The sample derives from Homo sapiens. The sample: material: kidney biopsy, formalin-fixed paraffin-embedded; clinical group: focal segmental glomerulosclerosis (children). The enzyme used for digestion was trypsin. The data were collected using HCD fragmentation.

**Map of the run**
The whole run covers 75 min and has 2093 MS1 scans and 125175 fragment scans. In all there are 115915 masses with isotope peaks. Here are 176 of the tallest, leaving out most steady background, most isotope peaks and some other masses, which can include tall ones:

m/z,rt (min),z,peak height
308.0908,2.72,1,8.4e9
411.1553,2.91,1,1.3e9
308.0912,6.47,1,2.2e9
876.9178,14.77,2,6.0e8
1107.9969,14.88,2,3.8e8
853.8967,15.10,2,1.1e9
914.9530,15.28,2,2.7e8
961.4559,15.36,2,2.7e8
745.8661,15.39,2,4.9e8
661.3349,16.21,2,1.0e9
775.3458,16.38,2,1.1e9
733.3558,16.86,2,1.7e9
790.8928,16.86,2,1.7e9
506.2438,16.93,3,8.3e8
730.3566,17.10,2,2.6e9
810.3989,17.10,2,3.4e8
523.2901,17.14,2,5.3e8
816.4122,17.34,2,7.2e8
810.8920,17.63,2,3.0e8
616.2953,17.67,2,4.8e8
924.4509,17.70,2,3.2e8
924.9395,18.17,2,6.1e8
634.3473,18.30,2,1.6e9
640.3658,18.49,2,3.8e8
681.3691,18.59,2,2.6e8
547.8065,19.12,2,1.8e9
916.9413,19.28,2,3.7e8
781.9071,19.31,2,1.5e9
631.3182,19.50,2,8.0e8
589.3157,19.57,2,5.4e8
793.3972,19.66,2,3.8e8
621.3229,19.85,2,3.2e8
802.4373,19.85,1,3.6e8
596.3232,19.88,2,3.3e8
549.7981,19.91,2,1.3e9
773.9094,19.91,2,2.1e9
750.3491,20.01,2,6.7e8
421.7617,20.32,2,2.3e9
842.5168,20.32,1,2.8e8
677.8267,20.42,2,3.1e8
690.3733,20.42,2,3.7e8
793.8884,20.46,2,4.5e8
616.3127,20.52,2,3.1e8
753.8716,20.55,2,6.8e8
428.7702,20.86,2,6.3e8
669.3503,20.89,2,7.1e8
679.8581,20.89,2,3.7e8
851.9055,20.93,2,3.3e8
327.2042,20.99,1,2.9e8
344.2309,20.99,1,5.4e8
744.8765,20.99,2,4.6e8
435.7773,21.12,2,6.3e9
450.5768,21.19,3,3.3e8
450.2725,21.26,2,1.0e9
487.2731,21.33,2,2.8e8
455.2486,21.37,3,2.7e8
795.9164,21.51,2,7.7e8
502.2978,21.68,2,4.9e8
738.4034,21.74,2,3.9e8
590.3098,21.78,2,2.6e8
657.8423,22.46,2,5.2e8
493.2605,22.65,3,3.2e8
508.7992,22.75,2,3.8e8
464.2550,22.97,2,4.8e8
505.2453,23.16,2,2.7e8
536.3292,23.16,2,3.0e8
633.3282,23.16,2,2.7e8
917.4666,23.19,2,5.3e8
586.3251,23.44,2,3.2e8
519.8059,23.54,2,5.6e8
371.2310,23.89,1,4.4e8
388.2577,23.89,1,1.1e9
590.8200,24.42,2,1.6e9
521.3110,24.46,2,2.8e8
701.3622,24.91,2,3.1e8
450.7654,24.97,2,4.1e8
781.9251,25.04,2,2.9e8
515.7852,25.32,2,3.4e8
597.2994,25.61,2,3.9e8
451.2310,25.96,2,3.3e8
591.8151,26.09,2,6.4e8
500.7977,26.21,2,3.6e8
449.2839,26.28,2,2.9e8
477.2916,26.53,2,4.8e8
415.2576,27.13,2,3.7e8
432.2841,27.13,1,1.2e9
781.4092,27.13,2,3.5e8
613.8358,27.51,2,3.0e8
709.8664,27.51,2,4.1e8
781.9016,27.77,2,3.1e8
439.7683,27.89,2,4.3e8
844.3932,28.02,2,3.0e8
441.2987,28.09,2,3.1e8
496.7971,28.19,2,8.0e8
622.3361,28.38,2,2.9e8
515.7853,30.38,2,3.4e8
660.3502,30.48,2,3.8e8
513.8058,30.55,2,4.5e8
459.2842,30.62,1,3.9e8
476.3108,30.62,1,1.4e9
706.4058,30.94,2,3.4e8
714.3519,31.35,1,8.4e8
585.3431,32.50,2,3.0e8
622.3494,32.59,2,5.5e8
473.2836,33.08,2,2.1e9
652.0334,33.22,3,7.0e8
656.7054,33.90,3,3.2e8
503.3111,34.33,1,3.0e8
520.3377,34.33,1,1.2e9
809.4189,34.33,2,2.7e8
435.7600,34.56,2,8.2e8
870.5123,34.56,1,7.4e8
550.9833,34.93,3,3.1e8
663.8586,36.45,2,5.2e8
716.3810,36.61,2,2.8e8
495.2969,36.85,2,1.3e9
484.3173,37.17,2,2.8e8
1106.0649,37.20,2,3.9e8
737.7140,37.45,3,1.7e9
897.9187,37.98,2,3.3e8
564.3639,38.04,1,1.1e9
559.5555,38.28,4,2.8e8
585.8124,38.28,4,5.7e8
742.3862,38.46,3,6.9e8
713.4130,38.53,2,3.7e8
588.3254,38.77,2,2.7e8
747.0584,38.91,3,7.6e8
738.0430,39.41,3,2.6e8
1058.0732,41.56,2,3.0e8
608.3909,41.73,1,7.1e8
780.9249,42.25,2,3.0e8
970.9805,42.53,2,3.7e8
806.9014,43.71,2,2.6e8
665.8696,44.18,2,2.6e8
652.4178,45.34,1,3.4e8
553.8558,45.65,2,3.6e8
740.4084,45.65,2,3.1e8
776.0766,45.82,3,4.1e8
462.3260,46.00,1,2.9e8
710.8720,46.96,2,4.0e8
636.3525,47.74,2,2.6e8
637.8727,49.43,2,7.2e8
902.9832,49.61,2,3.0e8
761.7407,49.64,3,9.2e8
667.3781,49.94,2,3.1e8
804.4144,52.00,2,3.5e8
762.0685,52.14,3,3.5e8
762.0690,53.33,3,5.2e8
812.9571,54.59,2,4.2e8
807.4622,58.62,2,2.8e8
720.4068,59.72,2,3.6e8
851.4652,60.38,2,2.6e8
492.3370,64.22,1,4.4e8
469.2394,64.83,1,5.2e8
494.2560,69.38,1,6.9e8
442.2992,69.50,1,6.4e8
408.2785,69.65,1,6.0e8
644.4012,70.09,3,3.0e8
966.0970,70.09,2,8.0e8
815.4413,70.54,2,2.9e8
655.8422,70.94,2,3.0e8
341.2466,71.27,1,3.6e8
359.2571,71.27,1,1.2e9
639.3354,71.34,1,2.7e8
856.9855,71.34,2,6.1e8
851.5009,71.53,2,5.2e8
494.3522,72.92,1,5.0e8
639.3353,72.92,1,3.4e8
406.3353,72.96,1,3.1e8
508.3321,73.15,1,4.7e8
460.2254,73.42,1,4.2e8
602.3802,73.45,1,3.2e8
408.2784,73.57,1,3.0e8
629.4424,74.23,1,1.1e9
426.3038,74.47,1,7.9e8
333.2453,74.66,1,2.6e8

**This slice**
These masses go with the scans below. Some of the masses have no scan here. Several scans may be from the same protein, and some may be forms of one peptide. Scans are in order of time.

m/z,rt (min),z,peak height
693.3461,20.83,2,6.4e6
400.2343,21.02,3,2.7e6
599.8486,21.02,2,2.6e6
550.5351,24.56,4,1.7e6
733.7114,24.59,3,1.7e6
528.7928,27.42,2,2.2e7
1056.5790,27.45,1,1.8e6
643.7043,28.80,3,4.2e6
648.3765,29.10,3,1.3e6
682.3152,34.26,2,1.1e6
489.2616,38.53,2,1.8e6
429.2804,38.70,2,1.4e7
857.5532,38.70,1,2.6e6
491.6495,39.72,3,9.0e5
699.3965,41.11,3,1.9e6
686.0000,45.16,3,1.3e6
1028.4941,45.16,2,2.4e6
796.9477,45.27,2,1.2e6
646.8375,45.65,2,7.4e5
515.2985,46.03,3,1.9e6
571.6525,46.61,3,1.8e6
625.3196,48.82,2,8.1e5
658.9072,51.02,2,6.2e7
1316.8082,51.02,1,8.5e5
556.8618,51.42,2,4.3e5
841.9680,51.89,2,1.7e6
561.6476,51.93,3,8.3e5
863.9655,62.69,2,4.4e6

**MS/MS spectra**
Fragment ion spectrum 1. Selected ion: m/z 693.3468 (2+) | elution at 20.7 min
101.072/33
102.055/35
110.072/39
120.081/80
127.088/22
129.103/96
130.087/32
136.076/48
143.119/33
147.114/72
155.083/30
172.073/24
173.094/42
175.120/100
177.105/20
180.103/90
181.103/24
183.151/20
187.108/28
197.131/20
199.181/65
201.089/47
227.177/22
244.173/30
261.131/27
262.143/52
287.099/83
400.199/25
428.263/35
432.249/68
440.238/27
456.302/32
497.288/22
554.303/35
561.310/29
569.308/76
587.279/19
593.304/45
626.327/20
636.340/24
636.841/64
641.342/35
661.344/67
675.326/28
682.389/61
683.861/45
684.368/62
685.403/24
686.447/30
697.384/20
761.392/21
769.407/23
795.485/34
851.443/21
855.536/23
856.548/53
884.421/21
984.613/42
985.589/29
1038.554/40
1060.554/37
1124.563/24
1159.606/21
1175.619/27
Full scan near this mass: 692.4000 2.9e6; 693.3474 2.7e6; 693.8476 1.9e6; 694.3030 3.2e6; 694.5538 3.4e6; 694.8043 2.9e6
Fragment annotation:
y1	147.114
y2	262.143
y4	432.249
y5	569.308
y6	682.389
y7	795.485
y9	1038.554
y10^2	593.304
b2	201.089
b10	1124.563
y1-H2O	129.103
y1-NH3	130.087
b10-CH4SO	1060.554
a2	173.094
precursor-CH4SO^2	661.344
imm. Q	101.072
imm. E	102.055
imm. H	110.072
Candidate peptides: {"AEM[Oxidation]DQILHGLDK": 0.99}

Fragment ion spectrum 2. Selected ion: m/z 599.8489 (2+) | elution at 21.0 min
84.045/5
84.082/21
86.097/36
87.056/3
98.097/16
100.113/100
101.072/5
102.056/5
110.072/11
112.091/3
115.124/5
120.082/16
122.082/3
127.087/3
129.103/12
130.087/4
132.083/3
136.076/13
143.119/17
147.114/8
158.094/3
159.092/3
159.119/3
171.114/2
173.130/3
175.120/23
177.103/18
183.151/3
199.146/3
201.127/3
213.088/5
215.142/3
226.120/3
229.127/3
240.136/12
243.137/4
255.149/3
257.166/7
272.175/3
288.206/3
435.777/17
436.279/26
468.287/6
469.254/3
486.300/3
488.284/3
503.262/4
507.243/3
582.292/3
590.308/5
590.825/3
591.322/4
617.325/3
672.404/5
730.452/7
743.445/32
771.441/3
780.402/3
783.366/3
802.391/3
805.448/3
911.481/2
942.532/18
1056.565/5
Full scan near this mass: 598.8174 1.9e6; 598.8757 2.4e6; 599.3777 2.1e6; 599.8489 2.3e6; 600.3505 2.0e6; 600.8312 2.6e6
Fragment annotation:
y1	175.120
y2	288.206
y6	730.452
y8	942.532
y9	1056.565
b2	257.166
b8	911.481
y1-NH3	158.094
b2-NH3	240.136
b7-H2O	780.402
a1	115.124
precursor-NH3^2	591.322
imm. E-H2O	84.045
imm. L/I	86.097
imm. N	87.056
imm. E	102.056
Candidate peptides: {"K[Methyl]NPDSLELIR": 0.90}

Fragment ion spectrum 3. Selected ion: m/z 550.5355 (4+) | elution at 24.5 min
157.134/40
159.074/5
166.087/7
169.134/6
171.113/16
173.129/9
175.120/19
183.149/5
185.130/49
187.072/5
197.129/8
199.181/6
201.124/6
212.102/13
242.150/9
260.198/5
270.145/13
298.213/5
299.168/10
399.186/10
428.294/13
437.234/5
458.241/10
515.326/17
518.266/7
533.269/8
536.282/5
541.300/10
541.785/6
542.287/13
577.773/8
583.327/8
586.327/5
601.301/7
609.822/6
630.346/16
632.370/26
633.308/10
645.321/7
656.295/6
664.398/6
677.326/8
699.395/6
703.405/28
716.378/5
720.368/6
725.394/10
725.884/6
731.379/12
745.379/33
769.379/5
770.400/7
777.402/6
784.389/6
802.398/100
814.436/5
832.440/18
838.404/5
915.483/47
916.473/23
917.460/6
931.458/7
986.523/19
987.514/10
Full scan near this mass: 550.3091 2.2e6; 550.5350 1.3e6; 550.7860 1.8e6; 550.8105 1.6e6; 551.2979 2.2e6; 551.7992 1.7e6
Fragment annotation:
y1	175.120
y5	583.327
y7	777.402
y10^2	577.773
y12^2	677.326
b2	171.113
b3	299.168
y12-CH4SO^2	645.321
Candidate peptides: {"GLQIIGTYAQTEM[Oxidation]GHGTHLR": 0.90}

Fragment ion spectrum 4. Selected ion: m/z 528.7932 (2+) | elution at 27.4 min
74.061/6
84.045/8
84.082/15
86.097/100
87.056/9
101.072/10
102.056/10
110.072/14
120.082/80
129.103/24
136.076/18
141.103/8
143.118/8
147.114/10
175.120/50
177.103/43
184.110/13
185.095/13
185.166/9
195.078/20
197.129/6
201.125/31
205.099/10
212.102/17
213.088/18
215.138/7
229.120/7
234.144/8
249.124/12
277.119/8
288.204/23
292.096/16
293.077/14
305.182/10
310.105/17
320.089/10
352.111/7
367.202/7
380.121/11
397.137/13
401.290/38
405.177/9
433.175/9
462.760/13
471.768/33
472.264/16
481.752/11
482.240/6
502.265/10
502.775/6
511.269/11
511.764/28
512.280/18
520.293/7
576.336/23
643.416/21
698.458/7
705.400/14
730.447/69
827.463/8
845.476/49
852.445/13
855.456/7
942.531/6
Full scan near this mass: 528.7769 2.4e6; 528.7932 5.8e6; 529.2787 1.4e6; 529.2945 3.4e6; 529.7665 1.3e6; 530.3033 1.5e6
Against scan 2, this peptide measures about 142.11 Da lighter. The peaks in common include that scan's y1, y2, y6 and y8.
Fragment annotation:
y1	175.120
y2	288.204
y3	401.290
y5	643.416
y6	730.447
y7	845.476
y8	942.531
y8^2	471.768
b2	212.102
y7-H2O	827.463
y8-H2O^2	462.760
b2-NH3	195.078
b3-NH3	310.105
b4-NH3	397.137
a1	87.056
a2	184.110
PD-CO internal	185.095
SL internal	201.125
PD internal	213.088
imm. E-H2O	84.045
imm. L/I	86.097
imm. E	102.056
Candidate peptides: {"NPDSLELIR": 0.99}

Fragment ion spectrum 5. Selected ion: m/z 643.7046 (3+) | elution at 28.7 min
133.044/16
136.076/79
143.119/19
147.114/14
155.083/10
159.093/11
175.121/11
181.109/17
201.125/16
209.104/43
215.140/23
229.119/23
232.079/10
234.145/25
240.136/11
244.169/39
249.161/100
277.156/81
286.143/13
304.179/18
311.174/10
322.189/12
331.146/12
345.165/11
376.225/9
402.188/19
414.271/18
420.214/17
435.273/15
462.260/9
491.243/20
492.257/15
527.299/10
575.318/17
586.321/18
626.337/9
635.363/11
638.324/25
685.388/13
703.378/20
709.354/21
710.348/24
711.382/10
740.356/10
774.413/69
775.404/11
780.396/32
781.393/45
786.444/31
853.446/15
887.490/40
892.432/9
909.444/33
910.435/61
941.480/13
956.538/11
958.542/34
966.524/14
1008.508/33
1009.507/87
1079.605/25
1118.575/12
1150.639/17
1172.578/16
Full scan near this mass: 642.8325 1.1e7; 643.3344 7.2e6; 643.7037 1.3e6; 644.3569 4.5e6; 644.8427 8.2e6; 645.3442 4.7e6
Fragment annotation:
y1	147.114
y2	244.169
y4	414.271
y6	586.321
y7	685.388
y8	786.444
y10	956.538
y11^2	527.299
y12-NH3^2	575.318
a2	215.140
Candidate peptides: {"EIGTHKPLPGITVGDIGPK": 0.90}
Apparently also in the isolation window: HALIIYDDLSK, 2+, precursor 644.36. Ions: b2 209.104, y2 234.145, b3 322.189, b4 435.273, b8 941.480, y9 1079.605, y10 1150.639

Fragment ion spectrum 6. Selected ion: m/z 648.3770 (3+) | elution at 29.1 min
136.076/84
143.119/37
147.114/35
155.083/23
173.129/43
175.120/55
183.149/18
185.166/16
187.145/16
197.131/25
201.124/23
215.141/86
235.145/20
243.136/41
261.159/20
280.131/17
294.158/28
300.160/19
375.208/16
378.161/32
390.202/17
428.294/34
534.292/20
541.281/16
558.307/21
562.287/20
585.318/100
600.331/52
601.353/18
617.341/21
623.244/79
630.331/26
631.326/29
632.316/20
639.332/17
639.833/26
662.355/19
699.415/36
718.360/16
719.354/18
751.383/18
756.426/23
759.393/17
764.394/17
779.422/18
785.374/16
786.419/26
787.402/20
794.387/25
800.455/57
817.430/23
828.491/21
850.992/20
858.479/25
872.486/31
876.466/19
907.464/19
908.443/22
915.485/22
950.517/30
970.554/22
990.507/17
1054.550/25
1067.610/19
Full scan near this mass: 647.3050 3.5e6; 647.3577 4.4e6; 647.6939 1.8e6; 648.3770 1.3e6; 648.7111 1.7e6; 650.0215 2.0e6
Fragment annotation: no assignments
Candidate peptides: not identified

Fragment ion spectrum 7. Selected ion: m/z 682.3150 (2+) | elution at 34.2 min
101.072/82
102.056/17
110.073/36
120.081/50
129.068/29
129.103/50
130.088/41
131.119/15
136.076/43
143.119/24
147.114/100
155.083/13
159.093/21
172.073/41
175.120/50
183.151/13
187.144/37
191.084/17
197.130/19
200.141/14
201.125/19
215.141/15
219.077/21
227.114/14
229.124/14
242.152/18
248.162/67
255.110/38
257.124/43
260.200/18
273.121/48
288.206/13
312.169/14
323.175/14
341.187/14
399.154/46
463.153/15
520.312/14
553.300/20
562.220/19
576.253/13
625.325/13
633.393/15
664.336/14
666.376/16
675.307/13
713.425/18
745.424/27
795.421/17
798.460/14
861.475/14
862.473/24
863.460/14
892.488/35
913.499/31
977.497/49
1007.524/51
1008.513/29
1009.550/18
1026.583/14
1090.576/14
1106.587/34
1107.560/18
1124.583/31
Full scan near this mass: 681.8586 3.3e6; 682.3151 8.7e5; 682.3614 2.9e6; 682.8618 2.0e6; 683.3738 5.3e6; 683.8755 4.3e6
Fragment annotation:
y1	147.114
y2	248.162
y3	399.154
y4	562.220
y5	675.307
b4	463.153
y1-H2O	129.103
y1-NH3	130.088
b2-CH4SO	155.083
b6-CH4SO	625.325
a2	191.084
imm. E	102.056
imm. Y	136.076
Candidate peptides: {"M[Oxidation]AEDLILYC[Trioxidation]TK": 0.90}

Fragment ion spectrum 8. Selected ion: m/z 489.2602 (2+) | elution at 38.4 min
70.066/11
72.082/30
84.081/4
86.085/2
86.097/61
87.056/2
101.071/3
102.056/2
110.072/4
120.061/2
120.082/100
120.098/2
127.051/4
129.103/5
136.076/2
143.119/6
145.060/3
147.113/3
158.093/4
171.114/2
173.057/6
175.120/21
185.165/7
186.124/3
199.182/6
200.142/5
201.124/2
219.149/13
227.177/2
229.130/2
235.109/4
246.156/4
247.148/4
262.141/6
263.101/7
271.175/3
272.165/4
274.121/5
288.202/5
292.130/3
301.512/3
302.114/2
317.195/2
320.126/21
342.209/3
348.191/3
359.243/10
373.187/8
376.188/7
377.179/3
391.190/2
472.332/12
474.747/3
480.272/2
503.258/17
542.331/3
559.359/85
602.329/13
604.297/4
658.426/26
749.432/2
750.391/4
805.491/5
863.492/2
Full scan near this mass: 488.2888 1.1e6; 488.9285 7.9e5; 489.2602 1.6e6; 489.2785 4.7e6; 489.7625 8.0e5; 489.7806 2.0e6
Fragment annotation:
y1	175.120
y2	246.156
y3	317.195
y5	503.258
y6	602.329
b2	263.101
b3	376.188
y1-NH3	158.093
y2-NH3	229.130
a2	235.109
a3	348.191
imm. V	72.082
imm. L/I	86.097
imm. E	102.056
imm. F	120.082
Candidate peptides: {"[Formyl]-SFLVGEAAR": 0.85, "anything else": 0.15}

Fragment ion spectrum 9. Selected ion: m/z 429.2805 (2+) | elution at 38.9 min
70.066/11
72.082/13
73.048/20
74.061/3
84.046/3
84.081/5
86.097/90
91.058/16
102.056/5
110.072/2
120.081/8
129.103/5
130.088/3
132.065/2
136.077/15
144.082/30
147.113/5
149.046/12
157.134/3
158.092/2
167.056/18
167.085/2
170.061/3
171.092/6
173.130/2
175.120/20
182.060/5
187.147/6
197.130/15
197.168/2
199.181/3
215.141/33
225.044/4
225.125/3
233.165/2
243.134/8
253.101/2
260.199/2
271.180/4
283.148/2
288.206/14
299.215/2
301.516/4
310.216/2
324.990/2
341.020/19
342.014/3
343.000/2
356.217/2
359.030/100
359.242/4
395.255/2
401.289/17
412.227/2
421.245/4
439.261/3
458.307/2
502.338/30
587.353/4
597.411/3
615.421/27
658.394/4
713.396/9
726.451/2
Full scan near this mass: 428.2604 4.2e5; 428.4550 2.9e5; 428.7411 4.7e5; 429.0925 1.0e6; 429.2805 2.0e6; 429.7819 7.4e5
Fragment annotation:
y1	175.120
y2	288.206
y3	401.289
y4	502.338
y5	615.421
b2	243.134
b3	356.217
y1-NH3	158.092
y2-NH3	271.180
y5-H2O	597.411
b2-H2O	225.125
b4-H2O	439.261
a1	102.056
a2	215.141
imm. T	74.061
imm. E-H2O	84.046
imm. L/I	86.097
Candidate peptides: {"ELLTLIR": 0.95}

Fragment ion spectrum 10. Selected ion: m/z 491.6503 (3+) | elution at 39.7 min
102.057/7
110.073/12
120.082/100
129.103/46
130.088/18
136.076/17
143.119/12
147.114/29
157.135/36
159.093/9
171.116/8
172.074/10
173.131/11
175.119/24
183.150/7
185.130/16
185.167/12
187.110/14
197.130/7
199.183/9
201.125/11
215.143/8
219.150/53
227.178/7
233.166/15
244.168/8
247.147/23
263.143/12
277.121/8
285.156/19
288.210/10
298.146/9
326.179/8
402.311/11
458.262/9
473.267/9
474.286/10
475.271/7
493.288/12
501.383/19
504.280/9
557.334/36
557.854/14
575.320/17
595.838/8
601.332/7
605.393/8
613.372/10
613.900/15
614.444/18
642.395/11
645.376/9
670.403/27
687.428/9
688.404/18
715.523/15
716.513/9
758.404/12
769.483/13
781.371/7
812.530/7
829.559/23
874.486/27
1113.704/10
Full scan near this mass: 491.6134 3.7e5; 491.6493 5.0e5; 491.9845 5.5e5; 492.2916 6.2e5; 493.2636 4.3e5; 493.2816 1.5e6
Fragment annotation:
y1	147.114
y3	402.311
y4	501.383
y6	715.523
y7	829.559
y10	1113.704
y11^2	613.900
y12^2	687.428
b2	247.147
y1-H2O	129.103
y1-NH3	130.088
y7-NH3	812.530
y11-NH3^2	605.393
a2	219.150
IGN internal	285.156
imm. F	120.082
Candidate peptides: {"VFIGNLNTLVVK[Dimethyl]K": 0.90}

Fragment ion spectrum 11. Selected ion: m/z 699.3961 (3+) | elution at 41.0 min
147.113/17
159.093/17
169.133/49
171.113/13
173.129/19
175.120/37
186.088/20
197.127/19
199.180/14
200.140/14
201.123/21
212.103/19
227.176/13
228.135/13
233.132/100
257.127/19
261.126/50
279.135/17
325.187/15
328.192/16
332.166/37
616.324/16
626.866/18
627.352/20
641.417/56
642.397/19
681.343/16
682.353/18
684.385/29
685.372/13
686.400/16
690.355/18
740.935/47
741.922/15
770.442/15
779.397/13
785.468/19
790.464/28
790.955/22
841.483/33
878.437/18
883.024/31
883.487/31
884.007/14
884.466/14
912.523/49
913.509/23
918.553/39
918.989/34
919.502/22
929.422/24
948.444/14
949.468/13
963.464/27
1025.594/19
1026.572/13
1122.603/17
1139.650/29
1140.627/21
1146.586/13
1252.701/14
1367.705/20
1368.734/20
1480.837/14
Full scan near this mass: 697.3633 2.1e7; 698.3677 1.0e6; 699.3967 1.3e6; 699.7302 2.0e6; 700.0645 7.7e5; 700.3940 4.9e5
Fragment annotation:
y1	175.120
y5	641.417
y6	770.442
y7	841.483
y8	912.523
y9	1025.594
y10	1139.650
y11^2	626.866
y12^2	684.385
y13	1480.837
y13^2	740.935
y14^2	790.464
b2	261.126
b3	332.166
b6	616.324
b2-CH4SO	197.127
b4-CH4SO	325.187
a2	233.132
Candidate peptides: {"M[Oxidation]IAGQVLDINLAAEPK[Dimethyl]VNR": 0.85, "anything else": 0.15}

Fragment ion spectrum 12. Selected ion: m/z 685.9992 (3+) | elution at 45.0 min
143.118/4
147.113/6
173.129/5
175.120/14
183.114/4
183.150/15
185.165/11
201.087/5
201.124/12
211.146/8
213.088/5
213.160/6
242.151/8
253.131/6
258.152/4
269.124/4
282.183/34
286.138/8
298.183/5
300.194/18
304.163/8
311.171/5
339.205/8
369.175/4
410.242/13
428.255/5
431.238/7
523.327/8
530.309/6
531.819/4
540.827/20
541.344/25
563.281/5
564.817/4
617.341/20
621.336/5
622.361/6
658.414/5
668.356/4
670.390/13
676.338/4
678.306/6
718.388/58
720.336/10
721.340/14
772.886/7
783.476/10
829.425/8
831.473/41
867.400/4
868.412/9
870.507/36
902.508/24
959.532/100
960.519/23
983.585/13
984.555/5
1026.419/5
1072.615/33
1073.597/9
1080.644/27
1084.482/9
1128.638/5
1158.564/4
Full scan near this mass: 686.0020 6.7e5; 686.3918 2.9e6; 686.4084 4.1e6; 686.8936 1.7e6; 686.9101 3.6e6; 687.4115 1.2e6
Fragment annotation:
y1	175.120
y2	304.163
y5	563.281
y6	678.306
y9	1026.419
b2	201.087
Candidate peptides: {"AELNFGAITLNSM[Oxidation]DATSER": 0.90}

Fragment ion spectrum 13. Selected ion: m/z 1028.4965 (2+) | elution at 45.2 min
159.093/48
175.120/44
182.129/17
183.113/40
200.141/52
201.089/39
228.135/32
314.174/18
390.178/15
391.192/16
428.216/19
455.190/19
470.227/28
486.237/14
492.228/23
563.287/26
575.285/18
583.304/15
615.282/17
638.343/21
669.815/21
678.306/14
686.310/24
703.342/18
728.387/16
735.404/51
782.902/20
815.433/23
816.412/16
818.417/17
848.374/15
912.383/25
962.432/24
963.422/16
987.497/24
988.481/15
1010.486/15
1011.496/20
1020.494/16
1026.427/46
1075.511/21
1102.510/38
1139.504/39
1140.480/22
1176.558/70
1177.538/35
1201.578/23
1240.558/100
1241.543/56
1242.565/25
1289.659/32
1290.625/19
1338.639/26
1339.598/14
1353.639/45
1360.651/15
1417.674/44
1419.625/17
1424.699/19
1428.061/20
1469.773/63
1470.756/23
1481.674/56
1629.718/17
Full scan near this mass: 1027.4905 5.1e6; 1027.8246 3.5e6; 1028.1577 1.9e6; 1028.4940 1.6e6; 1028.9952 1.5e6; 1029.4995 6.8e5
Same neutral mass as scan 12, at another charge and at about the same time. The peaks in common include that scan's b2, y1, y5, y6 and y9.
Fragment annotation:
y1	175.120
y3	391.192
y5	563.287
y6	678.306
y8	912.383
y9	1026.427
y10	1139.504
y11	1240.558
y12	1353.639
y14	1481.674
b2	201.089
b3	314.174
b4	428.216
b5	575.285
b7	703.342
b8	816.412
y8-CH4SO	848.374
y10-CH4SO	1075.511
y11-CH4SO	1176.558
b6-NH3	615.282
b7-NH3	686.310
b13-H2O	1360.651
NFGA internal	390.178
Candidate peptides: {"AELNFGAITLNSM[Oxidation]DATSER": 0.99}

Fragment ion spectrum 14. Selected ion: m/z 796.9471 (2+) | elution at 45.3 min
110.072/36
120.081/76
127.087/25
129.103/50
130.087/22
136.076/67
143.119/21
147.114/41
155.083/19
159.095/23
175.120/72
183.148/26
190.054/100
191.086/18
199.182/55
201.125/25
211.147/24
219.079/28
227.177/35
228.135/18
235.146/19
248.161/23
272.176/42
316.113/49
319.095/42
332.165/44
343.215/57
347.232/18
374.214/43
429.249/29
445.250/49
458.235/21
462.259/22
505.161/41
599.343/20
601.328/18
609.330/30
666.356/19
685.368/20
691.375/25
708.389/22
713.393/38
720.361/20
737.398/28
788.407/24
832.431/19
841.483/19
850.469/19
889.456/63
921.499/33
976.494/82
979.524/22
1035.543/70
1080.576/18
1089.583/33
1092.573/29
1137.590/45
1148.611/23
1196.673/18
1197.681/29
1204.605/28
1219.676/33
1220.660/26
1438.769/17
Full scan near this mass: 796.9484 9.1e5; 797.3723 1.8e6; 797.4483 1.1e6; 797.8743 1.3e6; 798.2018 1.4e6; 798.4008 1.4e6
Fragment annotation:
y1	147.114
y2	248.161
y3	347.232
y4	462.259
y5	609.330
y6	708.389
y8	921.499
y9	1035.543
y11	1219.676
b2	227.177
b3	374.214
b4	445.250
y1-H2O	129.103
y1-NH3	130.087
y6-NH3	691.375
y11-H2O^2	601.328
a2	199.182
LM[Oxidation]A internal	332.165
imm. F	120.081
Candidate peptides: {"ILM[Oxidation]AINGK[Formyl]VFDVTK": 0.90}

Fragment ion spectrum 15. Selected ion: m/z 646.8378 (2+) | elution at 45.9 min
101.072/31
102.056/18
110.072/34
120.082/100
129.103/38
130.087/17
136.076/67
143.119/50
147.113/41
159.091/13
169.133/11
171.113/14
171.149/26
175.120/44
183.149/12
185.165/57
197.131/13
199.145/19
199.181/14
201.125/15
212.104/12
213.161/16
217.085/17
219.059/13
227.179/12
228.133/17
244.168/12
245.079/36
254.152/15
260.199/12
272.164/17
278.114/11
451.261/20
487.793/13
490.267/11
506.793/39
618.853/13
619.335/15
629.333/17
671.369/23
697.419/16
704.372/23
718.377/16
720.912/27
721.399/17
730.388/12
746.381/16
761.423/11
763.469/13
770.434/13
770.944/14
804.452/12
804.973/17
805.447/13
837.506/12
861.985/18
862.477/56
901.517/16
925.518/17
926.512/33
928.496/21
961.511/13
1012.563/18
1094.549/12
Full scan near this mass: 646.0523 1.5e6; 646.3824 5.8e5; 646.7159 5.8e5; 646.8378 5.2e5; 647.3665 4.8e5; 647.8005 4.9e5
Fragment annotation:
y1	147.113
y7	804.452
y8	901.517
y8^2	451.261
b2	245.079
y1-H2O	129.103
y1-NH3	130.087
a2	217.085
imm. E	102.056
imm. F	120.082
Candidate peptides: {"DEFPM[Oxidation]ILIGNK": 0.90}

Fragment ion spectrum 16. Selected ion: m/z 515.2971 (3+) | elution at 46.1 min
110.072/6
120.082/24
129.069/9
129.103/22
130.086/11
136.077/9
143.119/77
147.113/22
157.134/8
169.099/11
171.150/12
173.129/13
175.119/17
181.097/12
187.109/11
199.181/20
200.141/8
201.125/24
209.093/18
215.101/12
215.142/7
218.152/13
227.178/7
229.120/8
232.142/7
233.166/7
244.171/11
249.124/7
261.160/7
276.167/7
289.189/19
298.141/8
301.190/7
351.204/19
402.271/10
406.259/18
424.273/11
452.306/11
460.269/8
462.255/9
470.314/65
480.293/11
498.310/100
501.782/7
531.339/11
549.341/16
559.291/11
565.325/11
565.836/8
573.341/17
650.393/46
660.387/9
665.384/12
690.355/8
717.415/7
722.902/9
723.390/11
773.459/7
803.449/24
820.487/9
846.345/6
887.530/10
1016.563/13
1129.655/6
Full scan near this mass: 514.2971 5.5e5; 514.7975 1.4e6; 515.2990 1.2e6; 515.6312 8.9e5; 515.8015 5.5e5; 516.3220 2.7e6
Fragment annotation:
y1	147.113
y5	660.387
y7	887.530
y8	1016.563
y9	1129.655
y9^2	565.325
y11^2	665.384
y12^2	722.902
b2	215.101
y1-H2O	129.103
y1-NH3	130.086
a2	187.109
Candidate peptides: {"VDSLLENLEK[Methyl]IEK": 0.25, "VDSLLENLE[Methyl]KIEK": 0.10, "VDSLLENLEKIE[Methyl]K": 0.10, "anything else": 0.55}
Too few site-determining ions to place the modification firmly.

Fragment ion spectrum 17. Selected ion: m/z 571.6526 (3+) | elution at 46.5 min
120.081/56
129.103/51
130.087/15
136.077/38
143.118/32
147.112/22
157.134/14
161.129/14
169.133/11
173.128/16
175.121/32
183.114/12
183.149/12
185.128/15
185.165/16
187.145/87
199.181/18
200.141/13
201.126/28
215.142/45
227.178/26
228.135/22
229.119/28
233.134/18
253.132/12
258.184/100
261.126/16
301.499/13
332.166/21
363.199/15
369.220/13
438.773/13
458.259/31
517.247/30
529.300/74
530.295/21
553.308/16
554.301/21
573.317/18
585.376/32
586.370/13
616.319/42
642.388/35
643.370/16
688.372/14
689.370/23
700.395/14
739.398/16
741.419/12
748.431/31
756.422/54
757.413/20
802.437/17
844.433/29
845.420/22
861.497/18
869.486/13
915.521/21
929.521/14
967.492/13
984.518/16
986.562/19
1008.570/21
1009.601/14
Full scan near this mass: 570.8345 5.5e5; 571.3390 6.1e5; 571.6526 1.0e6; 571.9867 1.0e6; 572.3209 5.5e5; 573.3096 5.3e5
Relative to scan 11, the neutral mass is about 383.23 Da lighter. The peaks in common include that scan's b2, b3 and b6. Moved by the same mass: that scan's y5 to 258.184 (y2 here), y7 to 458.259 (y4 here), y8 to 529.300 (y5 here), y10 to 756.422 (y7 here).
Fragment annotation:
y1	161.129
y2	258.184
y4	458.259
y5	529.300
y6	642.388
y7	756.422
y9	984.518
b2	261.126
b3	332.166
b5	517.247
b6	616.319
b8	844.433
y1-H2O	143.118
y3-H2O	369.220
y7-NH3	739.398
y9-NH3	967.492
a2	233.134
Candidate peptides: {"M[Oxidation]IAGQVLDINLAAEPK[Methyl]": 0.60, "M[Oxidation]IAGQVLDINLAAE[Methyl]PK": 0.05, "anything else": 0.35}
Too few site-determining ions to place the modification firmly.

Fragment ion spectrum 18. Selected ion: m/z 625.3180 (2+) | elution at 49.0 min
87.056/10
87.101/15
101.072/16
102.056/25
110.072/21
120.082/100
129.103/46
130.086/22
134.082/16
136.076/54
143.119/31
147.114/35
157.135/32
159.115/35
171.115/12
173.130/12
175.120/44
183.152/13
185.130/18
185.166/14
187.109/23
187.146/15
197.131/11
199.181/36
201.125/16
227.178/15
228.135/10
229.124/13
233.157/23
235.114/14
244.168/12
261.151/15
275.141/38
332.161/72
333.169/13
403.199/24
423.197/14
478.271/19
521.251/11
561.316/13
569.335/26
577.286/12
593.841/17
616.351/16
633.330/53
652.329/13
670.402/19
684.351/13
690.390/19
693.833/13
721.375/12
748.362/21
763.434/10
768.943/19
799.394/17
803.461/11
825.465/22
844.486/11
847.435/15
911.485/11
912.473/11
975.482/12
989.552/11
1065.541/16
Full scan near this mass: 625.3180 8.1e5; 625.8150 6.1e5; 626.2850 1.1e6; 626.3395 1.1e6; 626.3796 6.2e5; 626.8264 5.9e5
Fragment annotation:
y1	147.114
y3	423.197
y5	633.330
y6	748.362
y7	847.435
y9	975.482
b2	275.141
b3	332.161
b4	403.199
y1-H2O	129.103
y1-NH3	130.086
y5-CH4SO	569.335
y9-CH4SO	911.485
VGA internal	228.135
imm. E	102.056
imm. F	120.082
Candidate peptides: {"[Formyl]-FVGAVDPIM[Oxidation]EK": 0.85, "anything else": 0.15}

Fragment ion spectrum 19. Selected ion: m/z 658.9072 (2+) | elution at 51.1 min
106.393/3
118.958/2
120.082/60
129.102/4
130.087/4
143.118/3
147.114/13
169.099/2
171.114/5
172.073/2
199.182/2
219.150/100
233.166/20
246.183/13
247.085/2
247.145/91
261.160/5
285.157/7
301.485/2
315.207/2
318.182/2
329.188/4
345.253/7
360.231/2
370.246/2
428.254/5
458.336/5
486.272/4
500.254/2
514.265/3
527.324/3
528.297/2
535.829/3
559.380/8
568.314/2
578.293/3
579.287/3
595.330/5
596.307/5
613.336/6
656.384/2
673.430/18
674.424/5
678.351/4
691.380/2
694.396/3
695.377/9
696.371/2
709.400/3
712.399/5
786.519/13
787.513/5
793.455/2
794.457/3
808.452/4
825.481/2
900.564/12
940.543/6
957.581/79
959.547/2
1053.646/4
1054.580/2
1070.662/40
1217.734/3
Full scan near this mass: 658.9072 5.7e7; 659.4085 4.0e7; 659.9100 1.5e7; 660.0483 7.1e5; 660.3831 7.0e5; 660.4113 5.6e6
Against scan 10, this peptide measures about 156.13 Da lighter. Shared peaks include scan 10's b2 and y1. Moved by the same mass: that scan's y3 to 246.183 (y2 here), y4 to 345.253 (y3 here), y6 to 559.380 (y5 here), y7 to 673.430 (y6 here), y10 to 957.581 (y9 here).
Fragment annotation:
y1	147.114
y2	246.183
y3	345.253
y4	458.336
y5	559.380
y6	673.430
y7	786.519
y8	900.564
y9	957.581
y10	1070.662
y10^2	535.829
y11	1217.734
b2	247.145
b3	360.231
y1-H2O	129.102
y1-NH3	130.087
y9-NH3	940.543
y10-NH3	1053.646
y10-NH3^2	527.324
b5-NH3	514.265
a2	219.150
IG-CO internal	143.118
IG internal	171.114
GN internal	172.073
FI-CO internal	233.166
FI internal	261.160
IGN internal	285.157
FIG internal	318.182
NTLV internal	428.254
imm. F	120.082
Candidate peptides: {"VFIGNLNTLVVK": 0.99}

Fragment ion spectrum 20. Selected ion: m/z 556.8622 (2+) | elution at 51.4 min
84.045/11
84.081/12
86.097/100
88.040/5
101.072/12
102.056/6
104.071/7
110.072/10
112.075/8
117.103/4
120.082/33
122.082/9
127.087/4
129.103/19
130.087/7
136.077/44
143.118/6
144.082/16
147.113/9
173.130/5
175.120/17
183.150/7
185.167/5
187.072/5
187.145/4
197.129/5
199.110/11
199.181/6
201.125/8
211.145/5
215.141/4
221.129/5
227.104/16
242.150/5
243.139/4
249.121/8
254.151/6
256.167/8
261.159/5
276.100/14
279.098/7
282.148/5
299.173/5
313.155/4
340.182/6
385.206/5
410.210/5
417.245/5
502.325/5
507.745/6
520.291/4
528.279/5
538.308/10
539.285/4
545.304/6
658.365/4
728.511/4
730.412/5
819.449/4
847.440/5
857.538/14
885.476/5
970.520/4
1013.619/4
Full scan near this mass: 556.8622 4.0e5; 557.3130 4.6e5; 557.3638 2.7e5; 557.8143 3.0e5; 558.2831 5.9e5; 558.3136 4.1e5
Fragment annotation: no assignments
Candidate peptides: not identified

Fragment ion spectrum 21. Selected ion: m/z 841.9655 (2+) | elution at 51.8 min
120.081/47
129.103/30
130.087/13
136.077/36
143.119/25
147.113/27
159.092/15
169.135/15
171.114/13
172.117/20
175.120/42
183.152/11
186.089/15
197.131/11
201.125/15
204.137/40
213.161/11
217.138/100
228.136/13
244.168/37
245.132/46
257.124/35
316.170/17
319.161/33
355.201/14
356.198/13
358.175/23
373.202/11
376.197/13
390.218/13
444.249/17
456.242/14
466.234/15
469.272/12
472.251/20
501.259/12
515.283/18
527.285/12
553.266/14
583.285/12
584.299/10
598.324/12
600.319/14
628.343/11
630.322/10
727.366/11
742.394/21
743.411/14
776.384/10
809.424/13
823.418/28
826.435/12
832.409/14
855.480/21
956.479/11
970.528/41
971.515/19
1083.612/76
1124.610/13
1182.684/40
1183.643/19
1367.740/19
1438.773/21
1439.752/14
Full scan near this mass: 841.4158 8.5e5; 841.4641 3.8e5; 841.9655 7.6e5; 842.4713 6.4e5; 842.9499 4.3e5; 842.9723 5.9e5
Fragment annotation:
y1	147.113
y2	244.168
y3	373.202
y4	444.249
y5	515.283
y8	855.480
y9	970.528
y10	1083.612
y11	1182.684
y13	1367.740
y14	1438.773
b2	245.132
b3	316.170
b6	600.319
b14	1439.752
y1-H2O	129.103
y1-NH3	130.087
y3-H2O	355.201
b6-NH3	583.285
a2	217.138
GQ internal	186.089
VL internal	213.161
QV internal	228.136
AGQ internal	257.124
Candidate peptides: {"MIAGQVLDINLAAEPK": 0.99}

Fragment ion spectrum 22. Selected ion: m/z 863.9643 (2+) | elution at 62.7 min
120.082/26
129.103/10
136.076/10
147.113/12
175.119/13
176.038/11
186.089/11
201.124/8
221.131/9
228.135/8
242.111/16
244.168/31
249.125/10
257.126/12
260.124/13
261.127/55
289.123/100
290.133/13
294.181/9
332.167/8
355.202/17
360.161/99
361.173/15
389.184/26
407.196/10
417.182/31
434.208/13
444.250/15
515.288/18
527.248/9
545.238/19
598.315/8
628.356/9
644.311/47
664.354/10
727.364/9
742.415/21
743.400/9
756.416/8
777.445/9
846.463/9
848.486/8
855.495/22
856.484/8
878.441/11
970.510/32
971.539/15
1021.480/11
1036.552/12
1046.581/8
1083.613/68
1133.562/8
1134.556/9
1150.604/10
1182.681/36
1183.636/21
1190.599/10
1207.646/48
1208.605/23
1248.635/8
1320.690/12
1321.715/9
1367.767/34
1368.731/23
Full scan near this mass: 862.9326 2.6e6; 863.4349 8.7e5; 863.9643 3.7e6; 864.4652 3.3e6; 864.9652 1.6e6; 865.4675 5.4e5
Relative to scan 21, the neutral mass is about 44.00 Da heavier. The peaks in common include scan 21's y2, y4, y5, y8, y9, y10, y11 and y13. Shifted by that mass: scan 21's b2 to 289.123, b3 to 360.161, b6 to 644.311.
Fragment annotation:
y1	147.113
y2	244.168
y4	444.250
y5	515.288
y7	742.415
y8	855.495
y9	970.510
y10	1083.613
y11	1182.681
y13	1367.767
b1	176.038
b2	289.123
b3	360.161
b4	417.182
b5	545.238
b6	644.311
y1-H2O	129.103
y3-H2O	355.202
a2	261.127
a3	332.167
GQ internal	186.089
QV internal	228.135
AGQ internal	257.126
Candidate peptides: {"[Formyl]-M[Oxidation]IAGQVLDINLAAEPK": 0.90}

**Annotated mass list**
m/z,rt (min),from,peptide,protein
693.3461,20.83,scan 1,AEM[Oxidation]DQILHGLDK,ASL
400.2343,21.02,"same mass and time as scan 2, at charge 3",K[Methyl]NPDSLELIR,ASL
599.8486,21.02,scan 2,K[Methyl]NPDSLELIR,ASL
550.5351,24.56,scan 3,GLQIIGTYAQTEM[Oxidation]GHGTHLR,ACOX1
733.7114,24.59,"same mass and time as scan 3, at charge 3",GLQIIGTYAQTEM[Oxidation]GHGTHLR,ACOX1
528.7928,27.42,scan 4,NPDSLELIR,ASL
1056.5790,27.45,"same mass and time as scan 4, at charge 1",NPDSLELIR,ASL
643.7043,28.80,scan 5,EIGTHKPLPGITVGDIGPK,ACOX1
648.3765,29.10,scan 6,unlabelled,-
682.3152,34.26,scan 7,M[Oxidation]AEDLILYC[Trioxidation]TK,ASL
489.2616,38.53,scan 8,[Formyl]-SFLVGEAAR,ACOX1
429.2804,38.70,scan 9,ELLTLIR,ACOX1 (or a close relative)
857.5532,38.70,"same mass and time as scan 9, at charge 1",ELLTLIR,ACOX1 (or a close relative)
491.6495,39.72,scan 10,VFIGNLNTLVVK[Dimethyl]K,HNRNPC (or a close relative)
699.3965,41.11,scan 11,M[Oxidation]IAGQVLDINLAAEPK[Dimethyl]VNR,HNRNPC
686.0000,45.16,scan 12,AELNFGAITLNSM[Oxidation]DATSER,ASL
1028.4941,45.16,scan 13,AELNFGAITLNSM[Oxidation]DATSER,ASL
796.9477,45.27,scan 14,ILM[Oxidation]AINGK[Formyl]VFDVTK,PGRMC1
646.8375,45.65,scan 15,DEFPM[Oxidation]ILIGNK,RRAS2
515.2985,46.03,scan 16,VDSLLENLEK[Methyl]IEK (only a guess),"HNRNPC (or a close relative), if the peptide is right"
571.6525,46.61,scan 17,M[Oxidation]IAGQVLDINLAAEPK[Methyl] (uncertain),"HNRNPC, if the peptide is right"
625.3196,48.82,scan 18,[Formyl]-FVGAVDPIM[Oxidation]EK,ASL
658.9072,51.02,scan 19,VFIGNLNTLVVK,HNRNPC (or a close relative)
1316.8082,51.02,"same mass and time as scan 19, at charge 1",VFIGNLNTLVVK,HNRNPC (or a close relative)
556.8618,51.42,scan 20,unlabelled,-
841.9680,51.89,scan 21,MIAGQVLDINLAAEPK,HNRNPC
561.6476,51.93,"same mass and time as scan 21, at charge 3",MIAGQVLDINLAAEPK,HNRNPC
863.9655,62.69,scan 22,[Formyl]-M[Oxidation]IAGQVLDINLAAEPK,HNRNPC

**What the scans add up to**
- Scans 1, 2, 4, 7, 12, 13 and 18: 6 peptides of Argininosuccinate lyase (ASL, P04424). These scans cover residues 13-23, 58-69, 218-236, 256-266 and 288-297 of its 464 residues.
- Scans 3, 5, 8 and 9: 4 peptides of Peroxisomal acyl-coenzyme A oxidase 1 (ACOX1, Q15067). These scans cover residues 129-148, 211-229, 283-291 and 594-600 of its 660 residues. 1 of the peptides could also come from a close relative.
- Scans 10, 11, 19, 21 and 22: 4 peptides of Heterogeneous nuclear ribonucleoproteins C1/C2 (HNRNPC, P07910). These scans cover residues 18-30 and 74-92 of its 306 residues. 2 of the peptides could also come from a close relative. Scans 16 and 17 may belong here too.